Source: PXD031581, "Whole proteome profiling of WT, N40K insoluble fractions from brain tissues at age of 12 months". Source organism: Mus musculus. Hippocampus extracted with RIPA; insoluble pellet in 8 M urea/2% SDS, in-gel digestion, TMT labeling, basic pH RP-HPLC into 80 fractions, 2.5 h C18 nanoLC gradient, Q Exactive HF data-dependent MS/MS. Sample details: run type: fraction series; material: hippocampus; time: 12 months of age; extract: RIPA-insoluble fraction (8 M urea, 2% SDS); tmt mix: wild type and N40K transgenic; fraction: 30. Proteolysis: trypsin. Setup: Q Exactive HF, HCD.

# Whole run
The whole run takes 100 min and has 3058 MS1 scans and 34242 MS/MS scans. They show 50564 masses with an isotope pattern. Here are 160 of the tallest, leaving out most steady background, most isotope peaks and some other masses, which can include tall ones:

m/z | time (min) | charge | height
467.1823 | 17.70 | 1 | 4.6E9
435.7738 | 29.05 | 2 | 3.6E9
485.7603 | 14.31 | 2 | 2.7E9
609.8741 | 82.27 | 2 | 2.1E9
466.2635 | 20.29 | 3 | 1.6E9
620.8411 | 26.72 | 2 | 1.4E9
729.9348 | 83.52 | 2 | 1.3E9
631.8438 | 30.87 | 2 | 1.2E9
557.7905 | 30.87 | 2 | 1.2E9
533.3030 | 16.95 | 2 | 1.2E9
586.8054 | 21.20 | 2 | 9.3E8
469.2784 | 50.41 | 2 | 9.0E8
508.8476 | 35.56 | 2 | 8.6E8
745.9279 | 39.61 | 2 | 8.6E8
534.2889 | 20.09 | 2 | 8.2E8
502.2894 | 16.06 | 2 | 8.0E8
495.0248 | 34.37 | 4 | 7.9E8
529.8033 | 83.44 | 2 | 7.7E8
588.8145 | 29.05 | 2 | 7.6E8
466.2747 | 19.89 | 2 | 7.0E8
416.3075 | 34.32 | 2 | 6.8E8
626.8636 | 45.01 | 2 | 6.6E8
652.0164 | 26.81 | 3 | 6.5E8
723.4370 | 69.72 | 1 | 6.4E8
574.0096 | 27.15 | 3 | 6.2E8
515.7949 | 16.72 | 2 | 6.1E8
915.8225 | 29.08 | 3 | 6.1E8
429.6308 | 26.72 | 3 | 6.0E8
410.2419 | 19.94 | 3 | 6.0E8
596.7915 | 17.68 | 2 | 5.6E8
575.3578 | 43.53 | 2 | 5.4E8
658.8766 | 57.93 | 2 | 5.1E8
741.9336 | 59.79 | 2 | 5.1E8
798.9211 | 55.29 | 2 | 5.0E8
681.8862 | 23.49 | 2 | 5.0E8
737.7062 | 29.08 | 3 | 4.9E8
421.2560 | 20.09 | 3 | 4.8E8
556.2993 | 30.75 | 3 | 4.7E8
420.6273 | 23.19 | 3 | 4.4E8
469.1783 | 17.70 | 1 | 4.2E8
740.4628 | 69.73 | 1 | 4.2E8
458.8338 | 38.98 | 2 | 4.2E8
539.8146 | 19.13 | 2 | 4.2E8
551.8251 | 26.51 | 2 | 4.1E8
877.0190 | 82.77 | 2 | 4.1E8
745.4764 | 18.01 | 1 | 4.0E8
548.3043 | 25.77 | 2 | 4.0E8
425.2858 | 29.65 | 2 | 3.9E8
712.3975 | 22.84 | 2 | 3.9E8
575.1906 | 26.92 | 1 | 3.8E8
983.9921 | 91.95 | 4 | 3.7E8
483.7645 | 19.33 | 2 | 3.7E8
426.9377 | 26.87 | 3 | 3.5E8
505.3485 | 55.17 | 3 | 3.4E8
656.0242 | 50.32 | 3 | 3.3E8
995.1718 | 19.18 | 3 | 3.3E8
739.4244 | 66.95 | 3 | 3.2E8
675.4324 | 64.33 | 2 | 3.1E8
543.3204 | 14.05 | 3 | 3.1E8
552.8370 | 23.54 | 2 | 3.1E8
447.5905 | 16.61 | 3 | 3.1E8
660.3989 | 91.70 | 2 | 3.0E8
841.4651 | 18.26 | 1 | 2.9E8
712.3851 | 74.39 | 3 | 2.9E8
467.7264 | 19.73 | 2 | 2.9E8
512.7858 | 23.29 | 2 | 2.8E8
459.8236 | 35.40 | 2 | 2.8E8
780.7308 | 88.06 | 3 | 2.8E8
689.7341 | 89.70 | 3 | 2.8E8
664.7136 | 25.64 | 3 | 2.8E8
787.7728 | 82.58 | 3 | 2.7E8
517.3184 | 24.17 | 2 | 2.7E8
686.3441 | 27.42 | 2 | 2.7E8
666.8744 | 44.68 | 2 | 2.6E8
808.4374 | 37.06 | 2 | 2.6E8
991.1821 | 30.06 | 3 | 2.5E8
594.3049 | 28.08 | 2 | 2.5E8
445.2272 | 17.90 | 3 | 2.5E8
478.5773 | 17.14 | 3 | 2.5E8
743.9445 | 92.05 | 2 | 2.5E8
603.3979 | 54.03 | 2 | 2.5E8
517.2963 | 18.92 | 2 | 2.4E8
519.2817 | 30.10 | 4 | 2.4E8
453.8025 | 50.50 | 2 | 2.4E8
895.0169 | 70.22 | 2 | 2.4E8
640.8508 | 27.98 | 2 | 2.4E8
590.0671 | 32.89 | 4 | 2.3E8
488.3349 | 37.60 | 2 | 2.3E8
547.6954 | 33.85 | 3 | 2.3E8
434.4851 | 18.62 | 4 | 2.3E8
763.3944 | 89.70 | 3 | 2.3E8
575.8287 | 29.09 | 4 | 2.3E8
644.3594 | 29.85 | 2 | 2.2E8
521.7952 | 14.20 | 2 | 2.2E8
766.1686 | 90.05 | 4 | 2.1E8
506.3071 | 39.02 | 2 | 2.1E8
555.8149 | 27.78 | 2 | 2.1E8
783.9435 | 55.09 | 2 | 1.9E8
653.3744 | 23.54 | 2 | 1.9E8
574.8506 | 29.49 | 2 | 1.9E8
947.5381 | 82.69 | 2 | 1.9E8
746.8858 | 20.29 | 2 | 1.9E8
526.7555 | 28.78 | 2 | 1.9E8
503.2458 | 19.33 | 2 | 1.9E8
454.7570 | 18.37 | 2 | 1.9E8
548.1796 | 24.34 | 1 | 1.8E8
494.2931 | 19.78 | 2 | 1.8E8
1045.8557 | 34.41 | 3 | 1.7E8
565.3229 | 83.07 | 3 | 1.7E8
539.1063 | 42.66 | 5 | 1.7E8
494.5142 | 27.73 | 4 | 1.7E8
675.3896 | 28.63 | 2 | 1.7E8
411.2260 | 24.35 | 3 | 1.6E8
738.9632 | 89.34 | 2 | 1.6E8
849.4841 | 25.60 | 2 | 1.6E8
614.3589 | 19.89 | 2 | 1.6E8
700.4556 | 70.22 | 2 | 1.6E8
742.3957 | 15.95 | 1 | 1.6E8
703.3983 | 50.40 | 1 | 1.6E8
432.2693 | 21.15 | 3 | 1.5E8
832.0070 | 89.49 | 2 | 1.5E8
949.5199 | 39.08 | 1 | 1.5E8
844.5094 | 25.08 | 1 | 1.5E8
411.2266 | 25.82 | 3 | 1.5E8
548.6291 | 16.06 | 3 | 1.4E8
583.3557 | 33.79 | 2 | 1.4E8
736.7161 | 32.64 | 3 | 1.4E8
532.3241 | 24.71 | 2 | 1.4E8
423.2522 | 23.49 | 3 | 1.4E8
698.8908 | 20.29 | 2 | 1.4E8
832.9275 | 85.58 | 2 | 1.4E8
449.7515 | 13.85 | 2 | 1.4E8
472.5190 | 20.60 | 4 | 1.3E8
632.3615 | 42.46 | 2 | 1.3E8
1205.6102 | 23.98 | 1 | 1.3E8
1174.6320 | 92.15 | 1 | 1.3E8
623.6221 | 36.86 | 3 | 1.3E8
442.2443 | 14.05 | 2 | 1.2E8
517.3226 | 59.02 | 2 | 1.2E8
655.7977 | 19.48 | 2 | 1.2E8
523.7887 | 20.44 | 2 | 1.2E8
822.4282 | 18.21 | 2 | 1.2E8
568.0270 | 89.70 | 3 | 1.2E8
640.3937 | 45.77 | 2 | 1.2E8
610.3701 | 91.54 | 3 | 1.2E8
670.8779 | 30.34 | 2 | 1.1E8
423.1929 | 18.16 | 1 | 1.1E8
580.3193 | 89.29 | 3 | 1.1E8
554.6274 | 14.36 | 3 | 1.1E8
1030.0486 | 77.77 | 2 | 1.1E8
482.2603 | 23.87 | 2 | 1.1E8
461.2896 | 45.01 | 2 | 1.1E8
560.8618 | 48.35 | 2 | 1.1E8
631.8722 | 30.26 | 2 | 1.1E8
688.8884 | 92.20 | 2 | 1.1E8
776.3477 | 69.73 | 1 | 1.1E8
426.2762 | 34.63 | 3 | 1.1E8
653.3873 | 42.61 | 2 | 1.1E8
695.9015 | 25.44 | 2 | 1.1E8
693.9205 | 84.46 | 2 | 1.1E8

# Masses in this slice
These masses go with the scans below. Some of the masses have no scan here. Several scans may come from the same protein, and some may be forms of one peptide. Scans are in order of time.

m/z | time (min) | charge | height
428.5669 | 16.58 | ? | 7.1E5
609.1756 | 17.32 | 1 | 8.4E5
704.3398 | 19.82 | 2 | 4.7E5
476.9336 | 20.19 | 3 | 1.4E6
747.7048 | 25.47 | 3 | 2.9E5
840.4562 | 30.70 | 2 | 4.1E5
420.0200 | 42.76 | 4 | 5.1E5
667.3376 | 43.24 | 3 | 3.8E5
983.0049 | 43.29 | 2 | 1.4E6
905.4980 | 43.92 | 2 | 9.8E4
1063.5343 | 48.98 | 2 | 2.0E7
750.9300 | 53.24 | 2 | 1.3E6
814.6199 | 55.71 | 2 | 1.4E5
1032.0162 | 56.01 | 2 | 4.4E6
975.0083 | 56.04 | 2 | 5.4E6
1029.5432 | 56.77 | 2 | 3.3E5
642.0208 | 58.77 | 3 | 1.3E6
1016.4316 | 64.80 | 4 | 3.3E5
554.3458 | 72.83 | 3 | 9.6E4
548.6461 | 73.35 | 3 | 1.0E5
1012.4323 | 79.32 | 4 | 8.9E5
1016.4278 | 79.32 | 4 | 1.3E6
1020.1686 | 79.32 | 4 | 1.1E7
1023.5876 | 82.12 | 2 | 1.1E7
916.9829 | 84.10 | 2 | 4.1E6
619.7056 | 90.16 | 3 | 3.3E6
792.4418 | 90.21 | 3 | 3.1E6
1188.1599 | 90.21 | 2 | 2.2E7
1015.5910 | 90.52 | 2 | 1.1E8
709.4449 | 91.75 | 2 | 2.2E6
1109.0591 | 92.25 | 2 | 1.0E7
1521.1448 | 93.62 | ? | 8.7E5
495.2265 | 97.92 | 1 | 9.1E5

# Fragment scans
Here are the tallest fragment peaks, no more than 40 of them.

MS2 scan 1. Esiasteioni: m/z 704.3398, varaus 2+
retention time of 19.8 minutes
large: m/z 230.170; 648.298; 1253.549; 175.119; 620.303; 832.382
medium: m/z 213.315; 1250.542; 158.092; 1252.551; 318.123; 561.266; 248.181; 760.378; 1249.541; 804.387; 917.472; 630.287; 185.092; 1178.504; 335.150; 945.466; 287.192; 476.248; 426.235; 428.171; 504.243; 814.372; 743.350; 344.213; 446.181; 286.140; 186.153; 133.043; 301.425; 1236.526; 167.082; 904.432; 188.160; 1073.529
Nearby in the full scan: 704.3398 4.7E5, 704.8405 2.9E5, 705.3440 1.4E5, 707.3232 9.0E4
Annotated peaks:
175.119 y1 +R
335.150 y2 +C(cam)
760.378 y6
904.432 y8 +GS
287.192 b1 +(tmt)-G
344.213 b2 +G
504.243 b3 +C(cam)
561.266 b4 +G
648.298 b5 +S
832.382 b7 +PS
945.466 b8 +L
1073.529 b9 +Q
158.092 y1-NH3
318.123 y2-NH3
446.181 y3-NH3
743.350 y6-NH3
630.287 b5-H2O
814.372 b7-H2O
476.248 a3
620.303 a5
804.387 a7
917.472 a8
167.082 int. SP-H2O
185.092 int. SP
426.235 int. PSLQ
133.043 imm(C(cam))
230.170 intact tag
Rank 1: (tmt)-GGC(cam)GSPSLQC(cam)R, 0.99
Protein: Inactive tyrosine-protein kinase PRAG1 (Prag1, Q571I4)

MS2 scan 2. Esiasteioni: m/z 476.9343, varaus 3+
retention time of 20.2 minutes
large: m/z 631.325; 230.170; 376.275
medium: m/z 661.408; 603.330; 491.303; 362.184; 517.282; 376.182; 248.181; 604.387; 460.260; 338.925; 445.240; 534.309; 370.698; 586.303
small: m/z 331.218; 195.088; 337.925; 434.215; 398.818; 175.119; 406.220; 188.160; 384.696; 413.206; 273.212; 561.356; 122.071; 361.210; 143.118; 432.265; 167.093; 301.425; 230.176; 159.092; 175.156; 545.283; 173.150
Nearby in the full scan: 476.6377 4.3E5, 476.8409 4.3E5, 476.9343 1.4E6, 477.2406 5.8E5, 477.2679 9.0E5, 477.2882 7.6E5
Annotated peaks:
376.275 y1 +K(tmt)
491.303 y2 +D
604.387 y3 +L
661.408 y4 +G
331.218 b1 +(tmt)-T
460.260 b2 +E
517.282 b3 +G
631.325 b4 +N
384.696 b5^2 +H
413.206 b6^2 +G
376.182 b5-NH3^2
432.265 a2
603.330 a4
167.093 int. HG-CO
195.088 int. HG
230.170 intact tag
Rank 1: (tmt)-TEGNHGLDK(tmt), 0.99
Protein: E3 ubiquitin-protein ligase HECW1 (Hecw1, Q8K4P8)

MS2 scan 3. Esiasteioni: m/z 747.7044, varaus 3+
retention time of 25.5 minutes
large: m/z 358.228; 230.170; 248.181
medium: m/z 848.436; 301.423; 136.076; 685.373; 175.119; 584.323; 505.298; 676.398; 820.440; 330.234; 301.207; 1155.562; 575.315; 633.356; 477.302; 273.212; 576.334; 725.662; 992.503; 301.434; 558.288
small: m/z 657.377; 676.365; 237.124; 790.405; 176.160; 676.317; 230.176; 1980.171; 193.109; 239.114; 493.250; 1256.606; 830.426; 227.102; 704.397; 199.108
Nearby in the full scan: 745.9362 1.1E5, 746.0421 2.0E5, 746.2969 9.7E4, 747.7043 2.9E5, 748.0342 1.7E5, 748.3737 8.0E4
Annotated peaks:
175.119 y1 +R
575.315 y5
676.365 y6 +T
790.405 y7 +N
992.503 y9 +TT
1155.562 y10 +Y
1256.606 y11 +T
358.228 b1 +(tmt)-Q
584.323 b3 +PE
685.373 b4 +T
848.436 b5 +Y
493.250 b6^2 +H
558.288 y5-NH3
830.426 b5-H2O
330.234 a1
657.377 a4
820.440 a5
199.108 int. TP
227.102 int. PE
239.114 int. HT
136.076 imm(Y)
230.170 intact tag
Rank 1: (tmt)-QPETYHTYTTNTPTTTR, 0.99
Protein: Host cell factor 1 (Hcfc1, Q61191)

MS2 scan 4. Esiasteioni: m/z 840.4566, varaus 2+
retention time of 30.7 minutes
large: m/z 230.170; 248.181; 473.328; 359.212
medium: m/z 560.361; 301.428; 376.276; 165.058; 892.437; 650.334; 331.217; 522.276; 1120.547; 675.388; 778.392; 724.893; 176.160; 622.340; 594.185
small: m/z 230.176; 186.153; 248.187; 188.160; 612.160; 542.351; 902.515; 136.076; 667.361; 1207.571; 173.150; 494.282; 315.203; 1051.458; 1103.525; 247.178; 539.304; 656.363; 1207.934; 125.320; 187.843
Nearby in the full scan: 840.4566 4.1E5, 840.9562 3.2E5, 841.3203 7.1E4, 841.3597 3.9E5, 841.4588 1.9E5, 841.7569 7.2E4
Annotated peaks:
376.276 y1 +K(tmt)
473.328 y2 +P
560.361 y3 +S
675.388 y4 +D
902.515 y6 +NI
359.212 b1 +(tmt)-E
522.276 b2 +Y
650.334 b3 +Q
778.392 b4 +Q
892.437 b5 +N
1120.547 b7 +ID
1207.571 b8 +S
542.351 y3-H2O
1103.525 b7-NH3
331.217 a1
494.282 a2
622.340 a3
136.076 imm(Y)
230.170 intact tag
Rank 1: (tmt)-EYQQNIDSPK(tmt), 0.99
Protein: Semaphorin-6D (Sema6d, Q76KF0)

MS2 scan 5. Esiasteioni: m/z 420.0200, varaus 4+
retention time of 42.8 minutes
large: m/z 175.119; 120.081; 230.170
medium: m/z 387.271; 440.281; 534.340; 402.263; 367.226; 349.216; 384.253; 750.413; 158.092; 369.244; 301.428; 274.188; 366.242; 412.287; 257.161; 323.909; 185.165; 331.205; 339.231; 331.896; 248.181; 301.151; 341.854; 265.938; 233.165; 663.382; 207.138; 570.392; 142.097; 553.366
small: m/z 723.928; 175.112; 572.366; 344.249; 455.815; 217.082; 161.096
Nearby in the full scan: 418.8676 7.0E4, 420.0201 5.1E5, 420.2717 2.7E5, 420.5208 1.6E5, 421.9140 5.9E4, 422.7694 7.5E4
Annotated peaks:
175.119 y1 +R
274.188 y2 +V
387.271 y3 +L
534.340 y4 +F
663.382 y5 +E
750.413 y6 +S
570.392 b3 +(tmt)-RAL
572.366 b6^2 +K(tmt)SE
158.092 y1-NH3
257.161 y2-NH3
440.281 b2-NH3
553.366 b3-NH3
455.815 b4-NH3^2
217.082 int. SE
120.081 imm(F)
230.170 intact tag
Rank 1: (tmt)-RALK(tmt)SEFLVR, 0.99
Protein: Transcriptional activator protein Pur-alpha (Pura, P42669) (or a close relative)

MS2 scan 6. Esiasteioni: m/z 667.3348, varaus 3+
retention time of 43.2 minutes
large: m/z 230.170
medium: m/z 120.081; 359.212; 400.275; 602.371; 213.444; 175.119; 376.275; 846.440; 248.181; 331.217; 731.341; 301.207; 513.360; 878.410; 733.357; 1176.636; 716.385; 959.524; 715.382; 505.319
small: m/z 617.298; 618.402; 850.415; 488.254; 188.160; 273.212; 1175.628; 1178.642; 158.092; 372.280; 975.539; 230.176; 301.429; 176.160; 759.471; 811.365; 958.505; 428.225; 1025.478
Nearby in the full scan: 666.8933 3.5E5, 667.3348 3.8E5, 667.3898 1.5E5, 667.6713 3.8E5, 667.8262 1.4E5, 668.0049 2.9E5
Annotated peaks:
376.275 y1 +K(tmt)
505.319 y2 +E
602.371 y3 +P
359.212 b1 +(tmt)-E
488.254 b2 +E
617.298 b3 +E
731.341 b4 +N
878.410 b5 +F
1025.478 b6 +F
958.505 y6-NH3
331.217 a1
850.415 a5
120.081 imm(F)
230.170 intact tag
Rank 1: (tmt)-EEENFFC(cam)GRPEK(tmt), 0.99
Protein: Protein dispatched homolog 2 (Disp2, Q8CIP5)
Likely co-fragmented peptide: (tmt)-ESEGTLLLSR, 2+, precursor 667.38. Ions: y1 175.119, b5 733.357, y7 759.471, b6 846.440, b7 959.524

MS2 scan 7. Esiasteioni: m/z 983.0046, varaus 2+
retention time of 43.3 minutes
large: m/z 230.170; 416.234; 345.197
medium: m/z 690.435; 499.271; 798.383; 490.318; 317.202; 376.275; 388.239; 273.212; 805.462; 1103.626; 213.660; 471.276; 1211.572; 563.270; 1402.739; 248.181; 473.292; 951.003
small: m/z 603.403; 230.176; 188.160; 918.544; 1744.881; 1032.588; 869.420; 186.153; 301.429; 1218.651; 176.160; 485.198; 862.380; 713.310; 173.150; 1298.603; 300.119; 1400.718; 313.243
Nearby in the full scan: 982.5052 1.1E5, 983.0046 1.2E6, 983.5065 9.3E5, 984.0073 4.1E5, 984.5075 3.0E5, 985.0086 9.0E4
Annotated peaks:
376.275 y1 +K(tmt)
490.318 y2 +N
603.403 y3 +I
690.435 y4 +S
805.462 y5 +N(deam)
918.544 y6 +L
1032.588 y7 +N
1103.626 y8 +A
1218.651 y9 +D
1402.739 y11 +PS
345.197 b1 +(tmt)-D
416.234 b2 +A
563.270 b3 +M(ox)
862.380 b6 +PSD
473.292 y2-NH3
499.271 b3-CH4SO
798.383 b6-CH4SO
869.420 b7-CH4SO
1211.572 b10-CH4SO
1298.603 b11-CH4SO
317.202 a1
388.239 a2
951.003 precursor-CH4SO^2
300.119 int. PSD
485.198 int. PSDAN
230.170 intact tag
Rank 1: (tmt)-DAM(ox)PSDANLN(deam)SINK(tmt), 0.99
Protein: Protein phosphatase 3 catalytic subunit alpha (Ppp3ca, P63328)

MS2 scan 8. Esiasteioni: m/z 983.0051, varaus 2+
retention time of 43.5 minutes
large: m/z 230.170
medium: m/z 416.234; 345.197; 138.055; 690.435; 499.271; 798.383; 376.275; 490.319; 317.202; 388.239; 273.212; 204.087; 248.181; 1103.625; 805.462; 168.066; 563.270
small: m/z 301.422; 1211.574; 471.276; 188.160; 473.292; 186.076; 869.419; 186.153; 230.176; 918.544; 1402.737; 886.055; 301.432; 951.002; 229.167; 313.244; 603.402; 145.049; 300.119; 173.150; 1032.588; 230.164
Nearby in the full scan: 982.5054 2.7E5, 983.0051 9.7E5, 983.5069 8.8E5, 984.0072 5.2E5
The same precursor as scan 7 and at about the same time. Recurring here: that scan's y2, y3, y4, y5, y6, y7, y8 and y11.
Annotated peaks:
376.275 y1 +K(tmt)
490.319 y2 +N
603.402 y3 +I
690.435 y4 +S
805.462 y5 +N(deam)
918.544 y6 +L
1032.588 y7 +N
1103.625 y8 +A
1402.737 y11 +PSD
345.197 b1 +(tmt)-D
416.234 b2 +A
563.270 b3 +M(ox)
473.292 y2-NH3
499.271 b3-CH4SO
798.383 b6-CH4SO
869.419 b7-CH4SO
1211.574 b10-CH4SO
317.202 a1
388.239 a2
951.002 precursor-CH4SO^2
300.119 int. PSD
230.170 intact tag
Rank 1: (tmt)-DAM(ox)PSDANLN(deam)SINK(tmt), 0.99
Protein: Protein phosphatase 3 catalytic subunit alpha (Ppp3ca, P63328)

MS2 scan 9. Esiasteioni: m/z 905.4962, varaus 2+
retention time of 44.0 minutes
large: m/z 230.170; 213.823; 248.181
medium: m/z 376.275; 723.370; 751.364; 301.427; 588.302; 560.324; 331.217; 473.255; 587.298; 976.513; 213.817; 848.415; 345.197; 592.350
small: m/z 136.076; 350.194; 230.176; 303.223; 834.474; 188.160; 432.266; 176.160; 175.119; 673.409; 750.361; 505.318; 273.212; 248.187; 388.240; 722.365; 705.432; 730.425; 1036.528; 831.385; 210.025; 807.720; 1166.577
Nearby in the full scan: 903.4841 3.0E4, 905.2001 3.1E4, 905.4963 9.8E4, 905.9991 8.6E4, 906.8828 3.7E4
Annotated peaks:
376.275 y1 +K(tmt)
505.318 y2 +E
592.350 y3 +S
705.432 y4 +L
834.474 y5 +E
1036.528 y7 +SD
331.217 b1 +(tmt)-T
432.266 b2 +T
560.324 b3 +Q
673.409 b4 +L
976.513 b7 +TSD
303.223 a1
230.170 intact tag
Rank 1: (tmt)-TTQLTSDELSEK(tmt), 0.99
Protein: Metaxin-2 (Mtx2, O88441)

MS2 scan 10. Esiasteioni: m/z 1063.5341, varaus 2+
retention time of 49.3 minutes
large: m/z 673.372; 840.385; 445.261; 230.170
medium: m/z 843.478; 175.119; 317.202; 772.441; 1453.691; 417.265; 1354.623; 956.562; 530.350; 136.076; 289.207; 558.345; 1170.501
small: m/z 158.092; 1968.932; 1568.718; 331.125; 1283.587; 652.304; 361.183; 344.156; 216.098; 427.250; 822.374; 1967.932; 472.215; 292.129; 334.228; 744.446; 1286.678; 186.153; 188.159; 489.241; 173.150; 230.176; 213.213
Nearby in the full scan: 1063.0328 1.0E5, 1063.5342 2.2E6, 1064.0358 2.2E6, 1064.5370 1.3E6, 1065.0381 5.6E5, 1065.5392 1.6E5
Annotated peaks:
175.119 y1 +R
361.183 y3 +GE
489.241 y4 +Q
652.304 y5 +Y
840.385 y7 +ST
1170.501 y10 +SQD
1283.587 y11 +L
1354.623 y12 +A
1453.691 y13 +V
1568.718 y14 +D
317.202 b1 +(tmt)-S
445.261 b2 +Q
558.345 b3 +I
673.372 b4 +D
772.441 b5 +V
843.478 b6 +A
956.562 b7 +L
1286.678 b10 +SQD
158.092 y1-NH3
344.156 y3-NH3
472.215 y4-NH3
822.374 y7-H2O
427.250 b2-H2O
289.207 a1
417.265 a2
530.350 a3
744.446 a5
216.098 int. SQ
292.129 int. YQ
331.125 int. SQD
136.076 imm(Y)
230.170 intact tag
Rank 1: (tmt)-SQIDVALSQDSTYQGER, 0.99
Protein: Regulator of nonsense transcripts 1 (Upf1, Q9EPU0)

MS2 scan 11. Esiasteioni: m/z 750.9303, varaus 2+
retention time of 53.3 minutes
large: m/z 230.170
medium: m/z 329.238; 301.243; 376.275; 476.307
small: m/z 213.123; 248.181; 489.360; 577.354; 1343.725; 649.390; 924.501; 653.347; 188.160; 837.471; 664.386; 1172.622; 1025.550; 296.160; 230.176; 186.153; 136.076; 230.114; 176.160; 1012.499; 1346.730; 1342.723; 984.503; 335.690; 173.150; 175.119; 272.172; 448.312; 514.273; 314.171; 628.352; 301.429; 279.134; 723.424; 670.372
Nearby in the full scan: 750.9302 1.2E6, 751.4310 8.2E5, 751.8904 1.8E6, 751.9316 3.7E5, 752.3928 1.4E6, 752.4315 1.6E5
Annotated peaks:
376.275 y1 +K(tmt)
489.360 y2 +L
649.390 y3 +C(cam)
837.471 y5 +ST
924.501 y6 +S
1025.550 y7 +T
1172.622 y8 +F
329.238 b1 +(tmt)-V
476.307 b2 +F
577.354 b3 +T
664.386 b4 +S
1012.499 b7 +STC(cam)
301.243 a1
448.312 a2
984.503 a7
230.170 intact tag
Rank 1: (tmt)-VFTSSTC(cam)LK(tmt), 0.99
Protein: E3 ubiquitin-protein ligase HECW1 (Hecw1, Q8K4P8)

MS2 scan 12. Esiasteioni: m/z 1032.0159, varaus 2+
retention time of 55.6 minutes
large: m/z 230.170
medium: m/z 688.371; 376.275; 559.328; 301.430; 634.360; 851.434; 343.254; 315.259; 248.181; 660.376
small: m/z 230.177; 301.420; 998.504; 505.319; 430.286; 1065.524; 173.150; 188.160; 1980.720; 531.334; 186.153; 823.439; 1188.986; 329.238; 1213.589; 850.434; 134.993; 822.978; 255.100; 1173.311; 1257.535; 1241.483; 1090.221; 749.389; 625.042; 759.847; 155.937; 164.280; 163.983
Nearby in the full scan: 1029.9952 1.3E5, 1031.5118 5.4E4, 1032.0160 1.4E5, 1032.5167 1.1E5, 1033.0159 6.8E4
Annotated peaks:
376.275 y1 +K(tmt)
505.319 y2 +E
634.360 y3 +E
749.389 y4 +D
850.434 y5 +T
1065.524 y7 +SQ
343.254 b1 +(tmt)-I
430.286 b2 +S
559.328 b3 +E
688.371 b4 +E
851.434 b5 +Y
998.504 b6 +F
1213.589 b8 +SQ
315.259 a1
531.334 a3
660.376 a4
823.439 a5
230.170 intact tag
Rank 1: (tmt)-ISEEYFSQTDEEK(tmt), 0.99
Protein: High affinity cAMP-specific and IBMX-insensitive 3',5'-cyclic phosphodiesterase 8A (Pde8a, O88502)

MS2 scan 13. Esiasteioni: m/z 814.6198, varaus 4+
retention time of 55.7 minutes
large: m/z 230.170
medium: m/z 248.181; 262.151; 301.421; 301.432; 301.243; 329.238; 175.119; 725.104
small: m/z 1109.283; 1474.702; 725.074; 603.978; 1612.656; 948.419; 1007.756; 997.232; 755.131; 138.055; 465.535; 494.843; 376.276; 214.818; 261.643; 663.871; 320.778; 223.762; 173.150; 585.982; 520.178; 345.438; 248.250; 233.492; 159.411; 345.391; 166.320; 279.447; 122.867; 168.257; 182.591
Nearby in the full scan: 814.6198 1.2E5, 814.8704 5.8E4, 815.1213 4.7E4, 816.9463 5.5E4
Annotated peaks: no ion series assigned
Rank 1: none found

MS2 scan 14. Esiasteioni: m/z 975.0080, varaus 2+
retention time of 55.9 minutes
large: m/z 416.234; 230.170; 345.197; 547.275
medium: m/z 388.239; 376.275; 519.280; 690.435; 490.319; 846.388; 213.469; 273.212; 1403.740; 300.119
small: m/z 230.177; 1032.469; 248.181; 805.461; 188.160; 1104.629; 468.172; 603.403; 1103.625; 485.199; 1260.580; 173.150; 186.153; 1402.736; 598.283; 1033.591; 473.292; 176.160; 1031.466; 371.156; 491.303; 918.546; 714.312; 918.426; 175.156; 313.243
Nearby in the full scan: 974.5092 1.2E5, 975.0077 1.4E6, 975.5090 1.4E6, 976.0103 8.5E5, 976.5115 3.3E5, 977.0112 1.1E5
Relative to scan 7, this peptide measures about 15.99 Da lighter. The peaks in common include scan 7's y1, y2, y3, y4, y5, y6, y8 and y11. Moved by the same mass: that scan's b3 to 547.275, b6 to 846.388.
Annotated peaks:
376.275 y1 +K(tmt)
490.319 y2 +N
603.403 y3 +I
690.435 y4 +S
805.461 y5 +N(deam)
918.546 y6 +L
1103.625 y8 +AN
1402.736 y11 +PSD
345.197 b1 +(tmt)-D
416.234 b2 +A
547.275 b3 +M
846.388 b6 +PSD
1031.466 b8 +AN
473.292 y2-NH3
388.239 a2
519.280 a3
300.119 int. PSD
371.156 int. PSDA
485.199 int. PSDAN
598.283 int. PSDANL
230.170 intact tag
1104.629 y8 13C
Rank 1: (tmt)-DAMPSDANLN(deam)SINK(tmt), 0.99
Protein: Protein phosphatase 3 catalytic subunit alpha (Ppp3ca, P63328)

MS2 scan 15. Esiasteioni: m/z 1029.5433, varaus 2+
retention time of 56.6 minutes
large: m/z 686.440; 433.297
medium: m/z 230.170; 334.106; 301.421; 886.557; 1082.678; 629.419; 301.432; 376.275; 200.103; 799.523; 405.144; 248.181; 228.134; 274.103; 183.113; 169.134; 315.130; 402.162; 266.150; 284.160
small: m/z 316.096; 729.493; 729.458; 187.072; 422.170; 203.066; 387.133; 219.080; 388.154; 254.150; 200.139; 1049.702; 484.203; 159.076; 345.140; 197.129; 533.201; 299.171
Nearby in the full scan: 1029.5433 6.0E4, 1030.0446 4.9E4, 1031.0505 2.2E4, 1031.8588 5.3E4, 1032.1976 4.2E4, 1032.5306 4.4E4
Annotated peaks:
376.275 y1 +K(tmt)
433.297 y2 +G
629.419 y4 +PV
686.440 y5 +G
799.523 y6 +I
886.557 y7 +S
1082.678 y9 +PV
219.080 b2 +MS
334.106 b3 +D
405.144 b4 +A
533.201 b5 +Q
316.096 b3-H2O
387.133 b4-H2O
159.076 int. DA-CO
169.134 int. PV-CO
187.072 int. DA
197.129 int. PV
200.103 int. AQ
200.139 int. QV-CO
203.066 int. SD
228.134 int. QV
254.150 int. GPV
266.150 int. PVS-H2O
274.103 int. SDA
284.160 int. PVS
299.171 int. AQV
315.130 int. DAQ
345.140 int. QTD
402.162 int. SDAQ
230.170 intact tag
Rank 1: MSDAQVQTDPVSIGPVGK(tmt), 0.99
Protein: Breast carcinoma-amplified sequence 1 homolog (Bcas1, Q80YN3)

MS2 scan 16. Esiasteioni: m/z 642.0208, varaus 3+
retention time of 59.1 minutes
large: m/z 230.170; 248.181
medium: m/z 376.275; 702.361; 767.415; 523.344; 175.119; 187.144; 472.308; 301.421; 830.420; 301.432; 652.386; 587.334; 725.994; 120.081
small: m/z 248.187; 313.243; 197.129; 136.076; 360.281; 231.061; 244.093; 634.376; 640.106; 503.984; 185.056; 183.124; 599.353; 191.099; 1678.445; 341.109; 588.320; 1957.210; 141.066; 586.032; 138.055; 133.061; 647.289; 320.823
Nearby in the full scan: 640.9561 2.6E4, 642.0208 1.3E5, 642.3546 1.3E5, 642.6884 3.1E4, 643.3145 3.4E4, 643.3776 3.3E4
Annotated peaks:
376.275 y1 +K(tmt)
523.344 y2 +F
652.386 y3 +E
767.415 y4 +D
472.308 b2 +NK(tmt)
587.334 b3 +D
702.361 b4 +D
830.420 b5 +Q
634.376 y3-H2O
588.320 int. K(tmt)DD
120.081 imm(F)
230.170 intact tag
Rank 1: NK(tmt)DDQITLDEFK(tmt), 0.99
Protein: Visinin-like protein 1 (Vsnl1, P62761)

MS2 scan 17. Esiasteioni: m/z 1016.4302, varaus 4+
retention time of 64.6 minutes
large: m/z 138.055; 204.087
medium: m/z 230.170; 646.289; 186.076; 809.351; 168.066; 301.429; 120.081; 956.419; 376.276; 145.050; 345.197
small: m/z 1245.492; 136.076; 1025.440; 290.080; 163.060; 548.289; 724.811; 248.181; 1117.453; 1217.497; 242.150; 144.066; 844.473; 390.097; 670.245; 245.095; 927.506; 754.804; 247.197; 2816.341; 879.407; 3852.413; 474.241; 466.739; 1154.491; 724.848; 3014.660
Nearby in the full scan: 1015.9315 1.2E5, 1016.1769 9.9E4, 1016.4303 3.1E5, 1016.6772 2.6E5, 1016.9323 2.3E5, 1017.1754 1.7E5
Annotated peaks:
646.289 y9^2
345.197 b1 +(tmt)-D
956.419 b6
120.081 imm(F)
136.076 imm(Y)
230.170 intact tag
Rank 1: (tmt)-DFEDYGC(cam)AC(cam)RFEM(ox)EGMPVDESDIC(cam)C(cam)FQHRR at M+1, 0.25; or (tmt)-DFEDYGC(cam)AC(cam)RFEMEGM(ox)PVDESDIC(cam)C(cam)FQHRR at M+1, 0.25; or (tmt)-DFEDYGC(cam)AC(cam)RFEMEGMP(ox)VDESDIC(cam)C(cam)FQHRR at M+1, 0.10
Localization is not certain.
Protein: Otoconin-90 (Oc90, Q9Z0L3), if the peptide is right

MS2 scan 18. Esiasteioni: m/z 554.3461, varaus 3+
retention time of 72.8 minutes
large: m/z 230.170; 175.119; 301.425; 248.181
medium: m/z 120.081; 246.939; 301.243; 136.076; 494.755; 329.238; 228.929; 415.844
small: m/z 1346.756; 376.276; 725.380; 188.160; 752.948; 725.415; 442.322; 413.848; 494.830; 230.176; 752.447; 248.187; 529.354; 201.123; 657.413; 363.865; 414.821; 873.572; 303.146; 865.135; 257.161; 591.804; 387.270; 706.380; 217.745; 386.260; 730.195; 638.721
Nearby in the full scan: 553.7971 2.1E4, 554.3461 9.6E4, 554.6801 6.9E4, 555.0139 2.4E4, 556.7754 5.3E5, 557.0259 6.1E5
Annotated peaks:
175.119 y1 +R
387.270 y3 +IV
873.572 y5 +EK(tmt)
329.238 b1 +(tmt)-V
442.322 b2 +L
529.354 b3 +S
657.413 b4 +Q
257.161 y2-NH3
301.243 a1
230.170 intact tag
Rank 1: (tmt)-VLSQMEK(tmt)IVR, 0.99
Protein: Aspartate aminotransferase, cytoplasmic (Got1, P05201)

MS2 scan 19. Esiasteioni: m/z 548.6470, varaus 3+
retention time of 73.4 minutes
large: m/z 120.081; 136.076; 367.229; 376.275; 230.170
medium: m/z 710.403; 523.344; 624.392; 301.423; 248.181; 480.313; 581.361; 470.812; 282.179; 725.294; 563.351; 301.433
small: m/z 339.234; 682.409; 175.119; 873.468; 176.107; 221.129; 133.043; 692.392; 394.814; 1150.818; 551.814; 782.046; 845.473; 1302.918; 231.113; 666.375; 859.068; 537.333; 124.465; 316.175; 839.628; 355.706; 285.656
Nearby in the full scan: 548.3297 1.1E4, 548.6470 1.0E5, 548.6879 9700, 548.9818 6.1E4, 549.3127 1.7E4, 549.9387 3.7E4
Annotated peaks:
376.275 y1 +K(tmt)
523.344 y2 +F
624.392 y3 +T
367.229 b1 +(tmt)-H
480.313 b2 +L
581.361 b3 +T
710.403 b4 +E
355.706 b4^2
873.468 b5 +Y
563.351 b3-H2O
282.179 b3-H2O^2
692.392 b4-H2O
339.234 a1
682.409 a4
845.473 a5
120.081 imm(F)
136.076 imm(Y)
230.170 intact tag
Rank 1: (tmt)-HLTEYFTFK(tmt), 0.99
Protein: Protein phosphatase 3 catalytic subunit alpha (Ppp3ca, P63328) (or a close relative)

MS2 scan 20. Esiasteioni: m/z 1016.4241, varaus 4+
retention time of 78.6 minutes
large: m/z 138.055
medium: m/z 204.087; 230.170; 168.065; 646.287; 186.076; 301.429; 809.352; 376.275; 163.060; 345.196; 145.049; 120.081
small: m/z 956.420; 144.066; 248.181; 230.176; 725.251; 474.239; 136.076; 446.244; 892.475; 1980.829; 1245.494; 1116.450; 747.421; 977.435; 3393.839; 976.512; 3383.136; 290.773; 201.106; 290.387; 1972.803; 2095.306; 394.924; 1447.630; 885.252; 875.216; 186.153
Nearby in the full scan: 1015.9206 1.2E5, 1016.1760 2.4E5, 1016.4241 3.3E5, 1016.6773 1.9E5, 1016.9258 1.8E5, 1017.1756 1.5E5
Annotated peaks:
646.287 y9^2
345.196 b1 +(tmt)-D
956.420 b6
1116.450 b7 +C(cam)
120.081 imm(F)
136.076 imm(Y)
230.170 intact tag
Rank 1: (tmt)-DFEDYGC(cam)AC(cam)RFEM(ox)EGMPVDESDIC(cam)C(cam)FQHRR at M+1, 0.25; or (tmt)-DFEDYGC(cam)AC(cam)RFEMEGM(ox)PVDESDIC(cam)C(cam)FQHRR at M+1, 0.25; or (tmt)-DFEDYGC(cam)AC(cam)RFEMEGMP(ox)VDESDIC(cam)C(cam)FQHRR at M+1, 0.10
Localization is not certain.
Protein: Otoconin-90 (Oc90, Q9Z0L3), if the peptide is right

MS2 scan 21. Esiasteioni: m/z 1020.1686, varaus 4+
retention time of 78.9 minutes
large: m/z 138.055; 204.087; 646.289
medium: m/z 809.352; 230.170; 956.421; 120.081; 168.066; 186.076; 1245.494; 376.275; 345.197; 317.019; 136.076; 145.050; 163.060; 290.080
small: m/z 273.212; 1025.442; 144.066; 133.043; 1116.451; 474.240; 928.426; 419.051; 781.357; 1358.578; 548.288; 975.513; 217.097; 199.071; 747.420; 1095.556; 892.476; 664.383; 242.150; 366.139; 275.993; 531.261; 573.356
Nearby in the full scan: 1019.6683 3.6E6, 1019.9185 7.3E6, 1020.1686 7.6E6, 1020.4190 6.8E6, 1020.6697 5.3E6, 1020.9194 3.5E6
Annotated peaks:
646.289 y9^2
345.197 b1 +(tmt)-D
956.421 b6
1116.451 b7 +C(cam)
928.426 a6
120.081 imm(F)
133.043 imm(C(cam))
136.076 imm(Y)
230.170 intact tag
Rank 1: (tmt)-DFEDYGC(cam)AC(cam)RFEM(ox)EGM(ox)PVDESDIC(cam)C(cam)FQHRR, 0.60
Protein: Otoconin-90 (Oc90, Q9Z0L3), if the peptide is right

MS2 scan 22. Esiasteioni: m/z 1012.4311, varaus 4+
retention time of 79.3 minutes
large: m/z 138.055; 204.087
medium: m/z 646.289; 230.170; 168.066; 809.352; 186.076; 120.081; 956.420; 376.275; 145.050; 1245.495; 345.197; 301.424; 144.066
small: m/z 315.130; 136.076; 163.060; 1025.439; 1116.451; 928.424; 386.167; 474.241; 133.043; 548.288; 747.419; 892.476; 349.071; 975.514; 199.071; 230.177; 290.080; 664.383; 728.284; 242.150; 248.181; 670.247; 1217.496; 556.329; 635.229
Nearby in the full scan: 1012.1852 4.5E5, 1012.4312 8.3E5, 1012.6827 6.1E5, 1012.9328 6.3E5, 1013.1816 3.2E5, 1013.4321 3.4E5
Annotated peaks:
646.289 y9^2
345.197 b1 +(tmt)-D
956.420 b6
1116.451 b7 +C(cam)
928.424 a6
120.081 imm(F)
133.043 imm(C(cam))
136.076 imm(Y)
230.170 intact tag
Rank 1: (tmt)-DFEDYGC(cam)AC(cam)RFEMEGMPVDESDIC(cam)C(cam)FQHRR at M+1, 0.60
Protein: Otoconin-90 (Oc90, Q9Z0L3), if the peptide is right

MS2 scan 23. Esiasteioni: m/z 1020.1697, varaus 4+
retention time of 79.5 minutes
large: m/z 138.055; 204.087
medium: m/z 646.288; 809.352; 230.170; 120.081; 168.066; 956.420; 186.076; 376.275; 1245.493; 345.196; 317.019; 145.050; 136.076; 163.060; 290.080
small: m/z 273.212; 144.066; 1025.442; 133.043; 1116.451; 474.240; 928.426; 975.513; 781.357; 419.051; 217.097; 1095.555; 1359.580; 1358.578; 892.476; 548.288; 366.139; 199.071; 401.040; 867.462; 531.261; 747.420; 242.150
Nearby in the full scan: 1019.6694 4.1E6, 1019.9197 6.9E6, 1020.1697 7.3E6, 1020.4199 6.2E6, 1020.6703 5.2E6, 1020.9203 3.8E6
Annotated peaks:
646.288 y9^2
345.196 b1 +(tmt)-D
956.420 b6
1116.451 b7 +C(cam)
928.426 a6
120.081 imm(F)
133.043 imm(C(cam))
136.076 imm(Y)
230.170 intact tag
Rank 1: (tmt)-DFEDYGC(cam)AC(cam)RFEM(ox)EGM(ox)PVDESDIC(cam)C(cam)FQHRR, 0.60
Protein: Otoconin-90 (Oc90, Q9Z0L3), if the peptide is right

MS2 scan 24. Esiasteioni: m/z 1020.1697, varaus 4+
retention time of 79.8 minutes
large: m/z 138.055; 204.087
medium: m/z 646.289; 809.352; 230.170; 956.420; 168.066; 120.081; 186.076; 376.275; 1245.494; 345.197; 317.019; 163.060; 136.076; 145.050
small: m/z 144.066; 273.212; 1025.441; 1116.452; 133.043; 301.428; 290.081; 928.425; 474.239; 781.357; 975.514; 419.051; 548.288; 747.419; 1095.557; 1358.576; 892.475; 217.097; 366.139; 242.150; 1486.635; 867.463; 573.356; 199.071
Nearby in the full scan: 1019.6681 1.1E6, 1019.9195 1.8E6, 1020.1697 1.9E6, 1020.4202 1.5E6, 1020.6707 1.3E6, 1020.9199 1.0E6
Annotated peaks:
646.289 y9^2
345.197 b1 +(tmt)-D
956.420 b6
1116.452 b7 +C(cam)
928.425 a6
120.081 imm(F)
133.043 imm(C(cam))
136.076 imm(Y)
230.170 intact tag
Rank 1: (tmt)-DFEDYGC(cam)AC(cam)RFEM(ox)EGM(ox)PVDESDIC(cam)C(cam)FQHRR, 0.60
Protein: Otoconin-90 (Oc90, Q9Z0L3), if the peptide is right

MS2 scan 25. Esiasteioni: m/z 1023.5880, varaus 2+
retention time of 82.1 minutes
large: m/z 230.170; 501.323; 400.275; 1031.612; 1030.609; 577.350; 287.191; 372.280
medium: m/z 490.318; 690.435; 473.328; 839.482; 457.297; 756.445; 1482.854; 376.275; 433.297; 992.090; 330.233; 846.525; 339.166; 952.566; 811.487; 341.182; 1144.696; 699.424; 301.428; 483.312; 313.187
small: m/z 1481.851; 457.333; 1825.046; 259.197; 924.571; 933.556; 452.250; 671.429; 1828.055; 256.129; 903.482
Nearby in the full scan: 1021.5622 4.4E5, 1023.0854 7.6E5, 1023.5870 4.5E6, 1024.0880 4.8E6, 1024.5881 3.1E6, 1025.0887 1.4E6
Annotated peaks:
376.275 y1 +K(tmt)
433.297 y2 +G
490.318 y3 +G
577.350 y4 +S
690.435 y5 +L
846.525 y7 +GV
933.556 y8 +S
1030.609 y9 +P
287.191 b1 +(tmt)-G
400.275 b2 +L
501.323 b3 +T
699.424 b5 +PT
756.445 b6 +G
903.482 b7 +M(ox)
1481.851 y14-CH4SO
483.312 b3-H2O
839.482 b7-CH4SO
952.566 b8-CH4SO
259.197 a1
372.280 a2
473.328 a3
671.429 a5
256.129 int. PTG
341.182 int. PSGV
230.170 intact tag
1031.612 y9 13C
Rank 1: (tmt)-GLTPTGM(ox)LPSGVLSGGK(tmt), 0.99
Protein: Protein phosphatase 3 catalytic subunit alpha (Ppp3ca, P63328)

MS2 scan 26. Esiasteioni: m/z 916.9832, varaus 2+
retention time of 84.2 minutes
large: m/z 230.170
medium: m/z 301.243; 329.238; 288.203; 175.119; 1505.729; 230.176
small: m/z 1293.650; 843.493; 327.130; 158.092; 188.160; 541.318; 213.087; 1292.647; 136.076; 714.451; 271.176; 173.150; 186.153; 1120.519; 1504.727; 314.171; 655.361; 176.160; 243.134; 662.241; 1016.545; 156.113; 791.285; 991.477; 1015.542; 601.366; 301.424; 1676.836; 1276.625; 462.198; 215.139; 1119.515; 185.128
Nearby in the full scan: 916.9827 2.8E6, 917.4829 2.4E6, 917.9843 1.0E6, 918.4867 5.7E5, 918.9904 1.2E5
Annotated peaks:
175.119 y1 +R
288.203 y2 +L
601.366 y5 +AIE
714.451 y6 +I
843.493 y7 +E
1015.542 y9 +GD
1292.647 y11 +NY
1504.727 y13 +PD
329.238 b1 +(tmt)-V
541.318 b3 +PD
655.361 b4 +N
1119.515 b8
158.092 y1-NH3
271.176 y2-NH3
301.243 a1
185.128 int. IA
213.087 int. PD
215.139 int. EI-CO
243.134 int. EI
314.171 int. EIA
327.130 int. PDN
662.241 int. PDNYGD
136.076 imm(Y)
230.170 intact tag
1016.545 y9 13C
Rank 1: (tmt)-VPDNYGDEIAIELR, 0.99
Protein: Regulator of nonsense transcripts 1 (Upf1, Q9EPU0)

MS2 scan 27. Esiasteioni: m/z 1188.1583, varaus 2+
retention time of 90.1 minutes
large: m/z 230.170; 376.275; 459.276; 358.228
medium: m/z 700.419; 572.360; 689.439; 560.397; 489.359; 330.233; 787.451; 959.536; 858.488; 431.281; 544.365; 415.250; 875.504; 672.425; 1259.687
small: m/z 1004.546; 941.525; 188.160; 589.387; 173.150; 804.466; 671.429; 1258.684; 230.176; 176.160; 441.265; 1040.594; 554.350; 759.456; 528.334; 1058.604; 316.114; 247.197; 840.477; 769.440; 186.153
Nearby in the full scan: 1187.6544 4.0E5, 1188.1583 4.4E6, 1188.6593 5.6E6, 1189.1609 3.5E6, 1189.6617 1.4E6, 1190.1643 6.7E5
Annotated peaks:
376.275 y1 +K(tmt)
489.359 y2 +I
560.397 y3 +A
689.439 y4 +E
804.466 y5 +D
875.504 y6 +A
1004.546 y7 +E
358.228 b1 +(tmt)-Q
459.276 b2 +T
572.360 b3 +L
700.419 b4 +Q
787.451 b5 +S
858.488 b6 +A
959.536 b7 +T
1058.604 b8 +V
1258.684 b10 +EA
671.429 y4-H2O
441.265 b2-H2O
554.350 b3-H2O
769.440 b5-H2O
840.477 b6-H2O
941.525 b7-H2O
1040.594 b8-H2O
330.233 a1
431.281 a2
544.365 a3
672.425 a4
759.456 a5
316.114 int. EAD
230.170 intact tag
1259.687 b10 13C
Rank 1: (tmt)-QTLQSATVEAIEADEAIK(tmt), 0.99
Protein: Protein phosphatase 3 catalytic subunit alpha (Ppp3ca, P63328)

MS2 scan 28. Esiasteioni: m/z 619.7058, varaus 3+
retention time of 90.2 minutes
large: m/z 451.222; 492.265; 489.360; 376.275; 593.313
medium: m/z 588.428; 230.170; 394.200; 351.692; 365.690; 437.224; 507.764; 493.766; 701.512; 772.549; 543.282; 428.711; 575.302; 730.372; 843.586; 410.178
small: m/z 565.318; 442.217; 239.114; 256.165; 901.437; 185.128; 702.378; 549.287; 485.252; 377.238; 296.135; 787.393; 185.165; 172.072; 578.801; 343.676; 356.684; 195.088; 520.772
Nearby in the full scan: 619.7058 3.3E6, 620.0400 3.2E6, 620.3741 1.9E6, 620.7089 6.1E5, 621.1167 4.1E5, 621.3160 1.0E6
Annotated peaks:
376.275 y1 +K(tmt)
489.360 y2 +L
588.428 y3 +V
701.512 y4 +L
772.549 y5 +A
843.586 y6 +A
377.238 b1 +(tmt)-F
492.265 b2 +D
593.313 b3 +T
730.372 b4 +H
365.690 b4^2
787.393 b5 +G
394.200 b5^2
901.437 b6 +N
451.222 b6^2
507.764 b7^2 +L
543.282 b8^2 +A
578.801 b9^2 +A
575.302 b3-H2O
356.684 b4-H2O^2
442.217 b6-H2O^2
565.318 a3
702.378 a4
172.072 int. GN
185.128 int. LA
195.088 int. HG
239.114 int. TH
256.165 int. LAA
296.135 int. THG
410.178 int. THGN
230.170 intact tag
Rank 1: (tmt)-FDTHGNLAALVLK(tmt), 0.99
Protein: Protein dispatched homolog 2 (Disp2, Q8CIP5)

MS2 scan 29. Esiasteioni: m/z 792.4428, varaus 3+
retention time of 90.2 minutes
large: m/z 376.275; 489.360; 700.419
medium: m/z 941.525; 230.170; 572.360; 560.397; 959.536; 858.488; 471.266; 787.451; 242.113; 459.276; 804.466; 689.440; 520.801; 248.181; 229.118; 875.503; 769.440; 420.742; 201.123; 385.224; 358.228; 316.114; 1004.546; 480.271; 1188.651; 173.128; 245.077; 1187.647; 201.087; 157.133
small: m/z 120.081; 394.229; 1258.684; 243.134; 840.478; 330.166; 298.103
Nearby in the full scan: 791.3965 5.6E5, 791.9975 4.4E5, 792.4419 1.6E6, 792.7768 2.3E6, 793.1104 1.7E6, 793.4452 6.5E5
The same neutral mass as scan 27, in a different charge state and at about the same time. Shared peaks include that scan's b10, y1, y2, y3, y4, y5, y6 and y7.
Annotated peaks:
376.275 y1 +K(tmt)
489.360 y2 +I
560.397 y3 +A
689.440 y4 +E
804.466 y5 +D
875.503 y6 +A
1004.546 y7 +E
358.228 b1 +(tmt)-Q
459.276 b2 +T
572.360 b3 +L
700.419 b4 +Q
787.451 b5 +S
858.488 b6 +A
959.536 b7 +T
1187.647 b9 +VE
1258.684 b10 +A
769.440 b5-H2O
840.478 b6-H2O
941.525 b7-H2O
173.128 int. TV-CO
201.087 int. EA
201.123 int. TV
229.118 int. VE
243.134 int. IE
245.077 int. DE
298.103 int. EAD-H2O
316.114 int. EAD
330.166 int. TVE
230.170 intact tag
1188.651 b9 13C
Rank 1: (tmt)-QTLQSATVEAIEADEAIK(tmt), 0.99
Protein: Protein phosphatase 3 catalytic subunit alpha (Ppp3ca, P63328)

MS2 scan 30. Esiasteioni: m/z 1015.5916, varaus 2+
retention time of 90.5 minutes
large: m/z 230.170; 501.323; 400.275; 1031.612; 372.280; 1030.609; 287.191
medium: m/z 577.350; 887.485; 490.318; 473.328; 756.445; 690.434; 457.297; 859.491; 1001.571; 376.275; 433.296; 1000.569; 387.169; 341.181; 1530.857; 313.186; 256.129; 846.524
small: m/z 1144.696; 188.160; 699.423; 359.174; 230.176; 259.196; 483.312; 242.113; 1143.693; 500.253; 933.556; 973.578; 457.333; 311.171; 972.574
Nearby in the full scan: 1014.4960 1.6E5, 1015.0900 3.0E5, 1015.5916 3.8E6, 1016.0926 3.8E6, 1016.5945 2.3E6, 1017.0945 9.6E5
Compared with scan 25, this peptide measures about 15.99 Da lighter. Shared peaks include that scan's y1, y2, y3, y4, y5, y7, y8 and y9. Moved by the same mass: scan 25's b7 to 887.485.
Annotated peaks:
376.275 y1 +K(tmt)
433.296 y2 +G
490.318 y3 +G
577.350 y4 +S
690.434 y5 +L
846.524 y7 +GV
933.556 y8 +S
1030.609 y9 +P
1143.693 y10 +L
287.191 b1 +(tmt)-G
400.275 b2 +L
501.323 b3 +T
699.423 b5 +PT
756.445 b6 +G
887.485 b7 +M
1000.569 b8 +L
483.312 b3-H2O
259.196 a1
372.280 a2
473.328 a3
859.491 a7
972.574 a8
242.113 int. PSG
256.129 int. PTG
341.181 int. PSGV
387.169 int. PTGM
500.253 int. PTGML
230.170 intact tag
973.578 a8 13C
1001.571 b8 13C
1031.612 y9 13C
1144.696 y10 13C
Rank 1: (tmt)-GLTPTGMLPSGVLSGGK(tmt), 0.99
Protein: Protein phosphatase 3 catalytic subunit alpha (Ppp3ca, P63328)

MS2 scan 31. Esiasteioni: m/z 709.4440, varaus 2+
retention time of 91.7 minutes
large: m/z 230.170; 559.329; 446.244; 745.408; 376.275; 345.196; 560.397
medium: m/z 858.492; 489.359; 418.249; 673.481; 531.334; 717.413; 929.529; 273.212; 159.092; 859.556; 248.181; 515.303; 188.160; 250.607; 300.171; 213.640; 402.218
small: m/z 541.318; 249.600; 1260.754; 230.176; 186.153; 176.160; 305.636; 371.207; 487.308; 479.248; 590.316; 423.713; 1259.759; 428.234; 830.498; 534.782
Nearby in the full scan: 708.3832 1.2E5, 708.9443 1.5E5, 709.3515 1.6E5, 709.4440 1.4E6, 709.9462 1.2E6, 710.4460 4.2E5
Annotated peaks:
376.275 y1 +K(tmt)
489.359 y2 +L
560.397 y3 +A
673.481 y4 +L
859.556 y5 +W
345.196 b1 +(tmt)-D
446.244 b2 +T
559.329 b3 +L
745.408 b4 +W
858.492 b5 +L
929.529 b6 +A
428.234 b2-H2O
541.318 b3-H2O
418.249 a2
531.334 a3
717.413 a4
830.498 a5
300.171 int. LW
371.207 int. WLA
159.092 imm(W)
230.170 intact tag
Rank 1: (tmt)-DTLWLALK(tmt), 0.99
Protein: Protein dispatched homolog 2 (Disp2, Q8CIP5)

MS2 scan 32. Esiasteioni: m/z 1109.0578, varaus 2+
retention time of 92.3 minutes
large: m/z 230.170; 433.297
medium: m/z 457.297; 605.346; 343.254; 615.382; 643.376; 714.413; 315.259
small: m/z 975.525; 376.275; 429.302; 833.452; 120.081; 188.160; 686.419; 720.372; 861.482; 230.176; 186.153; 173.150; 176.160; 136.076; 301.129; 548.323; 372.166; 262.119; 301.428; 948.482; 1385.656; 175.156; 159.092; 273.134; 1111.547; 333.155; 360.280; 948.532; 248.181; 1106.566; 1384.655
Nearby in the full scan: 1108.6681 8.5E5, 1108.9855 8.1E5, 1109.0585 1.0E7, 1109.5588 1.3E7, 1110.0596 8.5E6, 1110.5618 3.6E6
Annotated peaks:
376.275 y1 +K(tmt)
433.297 y2 +G
548.323 y3 +D
605.346 y4 +G
720.372 y5 +D
833.452 y6 +L
948.482 y7 +D
1111.547 y8 +Y
343.254 b1 +(tmt)-L
457.297 b2 +N
643.376 b3 +W
714.413 b4 +A
861.482 b5 +F
975.525 b6 +N
1106.566 b7 +M
1384.655 b9 +YD
315.259 a1
429.302 a2
615.382 a3
686.419 a4
262.119 int. FN
273.134 int. NW-CO
301.129 int. NW
333.155 int. AFN
372.166 int. NWA
120.081 imm(F)
136.076 imm(Y)
159.092 imm(W)
230.170 intact tag
1385.656 b9 13C
Rank 1: (tmt)-LNWAFNMYDLDGDGK(tmt), 0.99
Protein: Visinin-like protein 1 (Vsnl1, P62761)

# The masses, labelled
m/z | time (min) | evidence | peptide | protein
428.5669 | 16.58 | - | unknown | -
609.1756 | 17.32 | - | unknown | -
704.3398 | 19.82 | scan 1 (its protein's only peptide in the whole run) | (tmt)-GGC(cam)GSPSLQC(cam)R | Prag1 (rests on one peptide)
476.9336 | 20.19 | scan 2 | (tmt)-TEGNHGLDK(tmt) | Hecw1
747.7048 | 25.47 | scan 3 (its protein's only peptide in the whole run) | (tmt)-QPETYHTYTTNTPTTTR | Hcfc1 (rests on one peptide)
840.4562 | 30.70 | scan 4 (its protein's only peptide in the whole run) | (tmt)-EYQQNIDSPK(tmt) | Sema6d (rests on one peptide)
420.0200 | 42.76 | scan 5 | (tmt)-RALK(tmt)SEFLVR | Pura (or a close relative)
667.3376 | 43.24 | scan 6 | (tmt)-EEENFFC(cam)GRPEK(tmt) | Disp2
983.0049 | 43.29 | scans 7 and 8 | (tmt)-DAM(ox)PSDANLN(deam)SINK(tmt) | Ppp3ca
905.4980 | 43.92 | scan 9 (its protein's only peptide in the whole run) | (tmt)-TTQLTSDELSEK(tmt) | Mtx2 (rests on one peptide)
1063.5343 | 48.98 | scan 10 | (tmt)-SQIDVALSQDSTYQGER | Upf1
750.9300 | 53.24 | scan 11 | (tmt)-VFTSSTC(cam)LK(tmt) | Hecw1
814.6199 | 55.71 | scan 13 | unknown | -
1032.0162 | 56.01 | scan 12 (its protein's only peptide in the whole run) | (tmt)-ISEEYFSQTDEEK(tmt) | Pde8a (rests on one peptide)
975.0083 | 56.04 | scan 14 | (tmt)-DAMPSDANLN(deam)SINK(tmt) | Ppp3ca
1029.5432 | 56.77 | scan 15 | MSDAQVQTDPVSIGPVGK(tmt) | Bcas1
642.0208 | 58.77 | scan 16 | NK(tmt)DDQITLDEFK(tmt) | Vsnl1
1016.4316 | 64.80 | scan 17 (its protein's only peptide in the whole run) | (tmt)-DFEDYGC(cam)AC(cam)RFEM(ox)EGMPVDESDIC(cam)C(cam)FQHRR at M+1 (only a guess) | Oc90, if the peptide is right (rests on one peptide)
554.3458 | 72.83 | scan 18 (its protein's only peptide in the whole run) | (tmt)-VLSQMEK(tmt)IVR | Got1 (rests on one peptide)
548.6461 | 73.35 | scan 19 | (tmt)-HLTEYFTFK(tmt) | Ppp3ca (or a close relative)
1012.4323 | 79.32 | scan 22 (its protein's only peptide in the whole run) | (tmt)-DFEDYGC(cam)AC(cam)RFEMEGMPVDESDIC(cam)C(cam)FQHRR at M+1 (uncertain) | Oc90, if the peptide is right (rests on one peptide)
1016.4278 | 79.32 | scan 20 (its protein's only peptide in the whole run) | (tmt)-DFEDYGC(cam)AC(cam)RFEM(ox)EGMPVDESDIC(cam)C(cam)FQHRR at M+1 (only a guess) | Oc90, if the peptide is right (rests on one peptide)
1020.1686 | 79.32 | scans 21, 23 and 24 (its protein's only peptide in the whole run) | (tmt)-DFEDYGC(cam)AC(cam)RFEM(ox)EGM(ox)PVDESDIC(cam)C(cam)FQHRR (uncertain) | Oc90, if the peptide is right (rests on one peptide)
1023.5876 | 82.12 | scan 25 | (tmt)-GLTPTGM(ox)LPSGVLSGGK(tmt) | Ppp3ca
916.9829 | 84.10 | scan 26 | (tmt)-VPDNYGDEIAIELR | Upf1
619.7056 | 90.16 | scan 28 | (tmt)-FDTHGNLAALVLK(tmt) | Disp2
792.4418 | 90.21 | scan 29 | (tmt)-QTLQSATVEAIEADEAIK(tmt) | Ppp3ca
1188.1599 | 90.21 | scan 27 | (tmt)-QTLQSATVEAIEADEAIK(tmt) | Ppp3ca
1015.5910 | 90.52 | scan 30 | (tmt)-GLTPTGMLPSGVLSGGK(tmt) | Ppp3ca
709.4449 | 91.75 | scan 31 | (tmt)-DTLWLALK(tmt) | Disp2
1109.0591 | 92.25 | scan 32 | (tmt)-LNWAFNMYDLDGDGK(tmt) | Vsnl1
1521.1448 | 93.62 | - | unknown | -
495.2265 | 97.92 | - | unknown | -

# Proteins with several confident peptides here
- Scans 2 and 11: 2 peptides of E3 ubiquitin-protein ligase HECW1 (Hecw1, Q8K4P8). These scans cover residues 974-982 and 1152-1160 of its 1604 residues.
- Scans 6, 28 and 31: 3 peptides of Protein dispatched homolog 2 (Disp2, Q8CIP5). These scans cover residues 228-239, 849-861 and 1282-1289 of its 1345 residues.
- Scans 7, 8, 14, 19, 25, 27, 29 and 30: 4 peptides of Protein phosphatase 3 catalytic subunit alpha (Ppp3ca, P63328). These scans cover residues 155-163, 425-459 and 488-501 of its 521 residues. 1 of the peptides could also come from a close relative.
- Scans 10 and 26: 2 peptides of Regulator of nonsense transcripts 1 (Upf1, Q9EPU0). These scans cover residues 389-402 and 1095-1111 of its 1124 residues.
- Scans 16 and 32: 2 peptides of Visinin-like protein 1 (Vsnl1, P62761). These scans cover residues 101-115 and 161-172 of its 191 residues.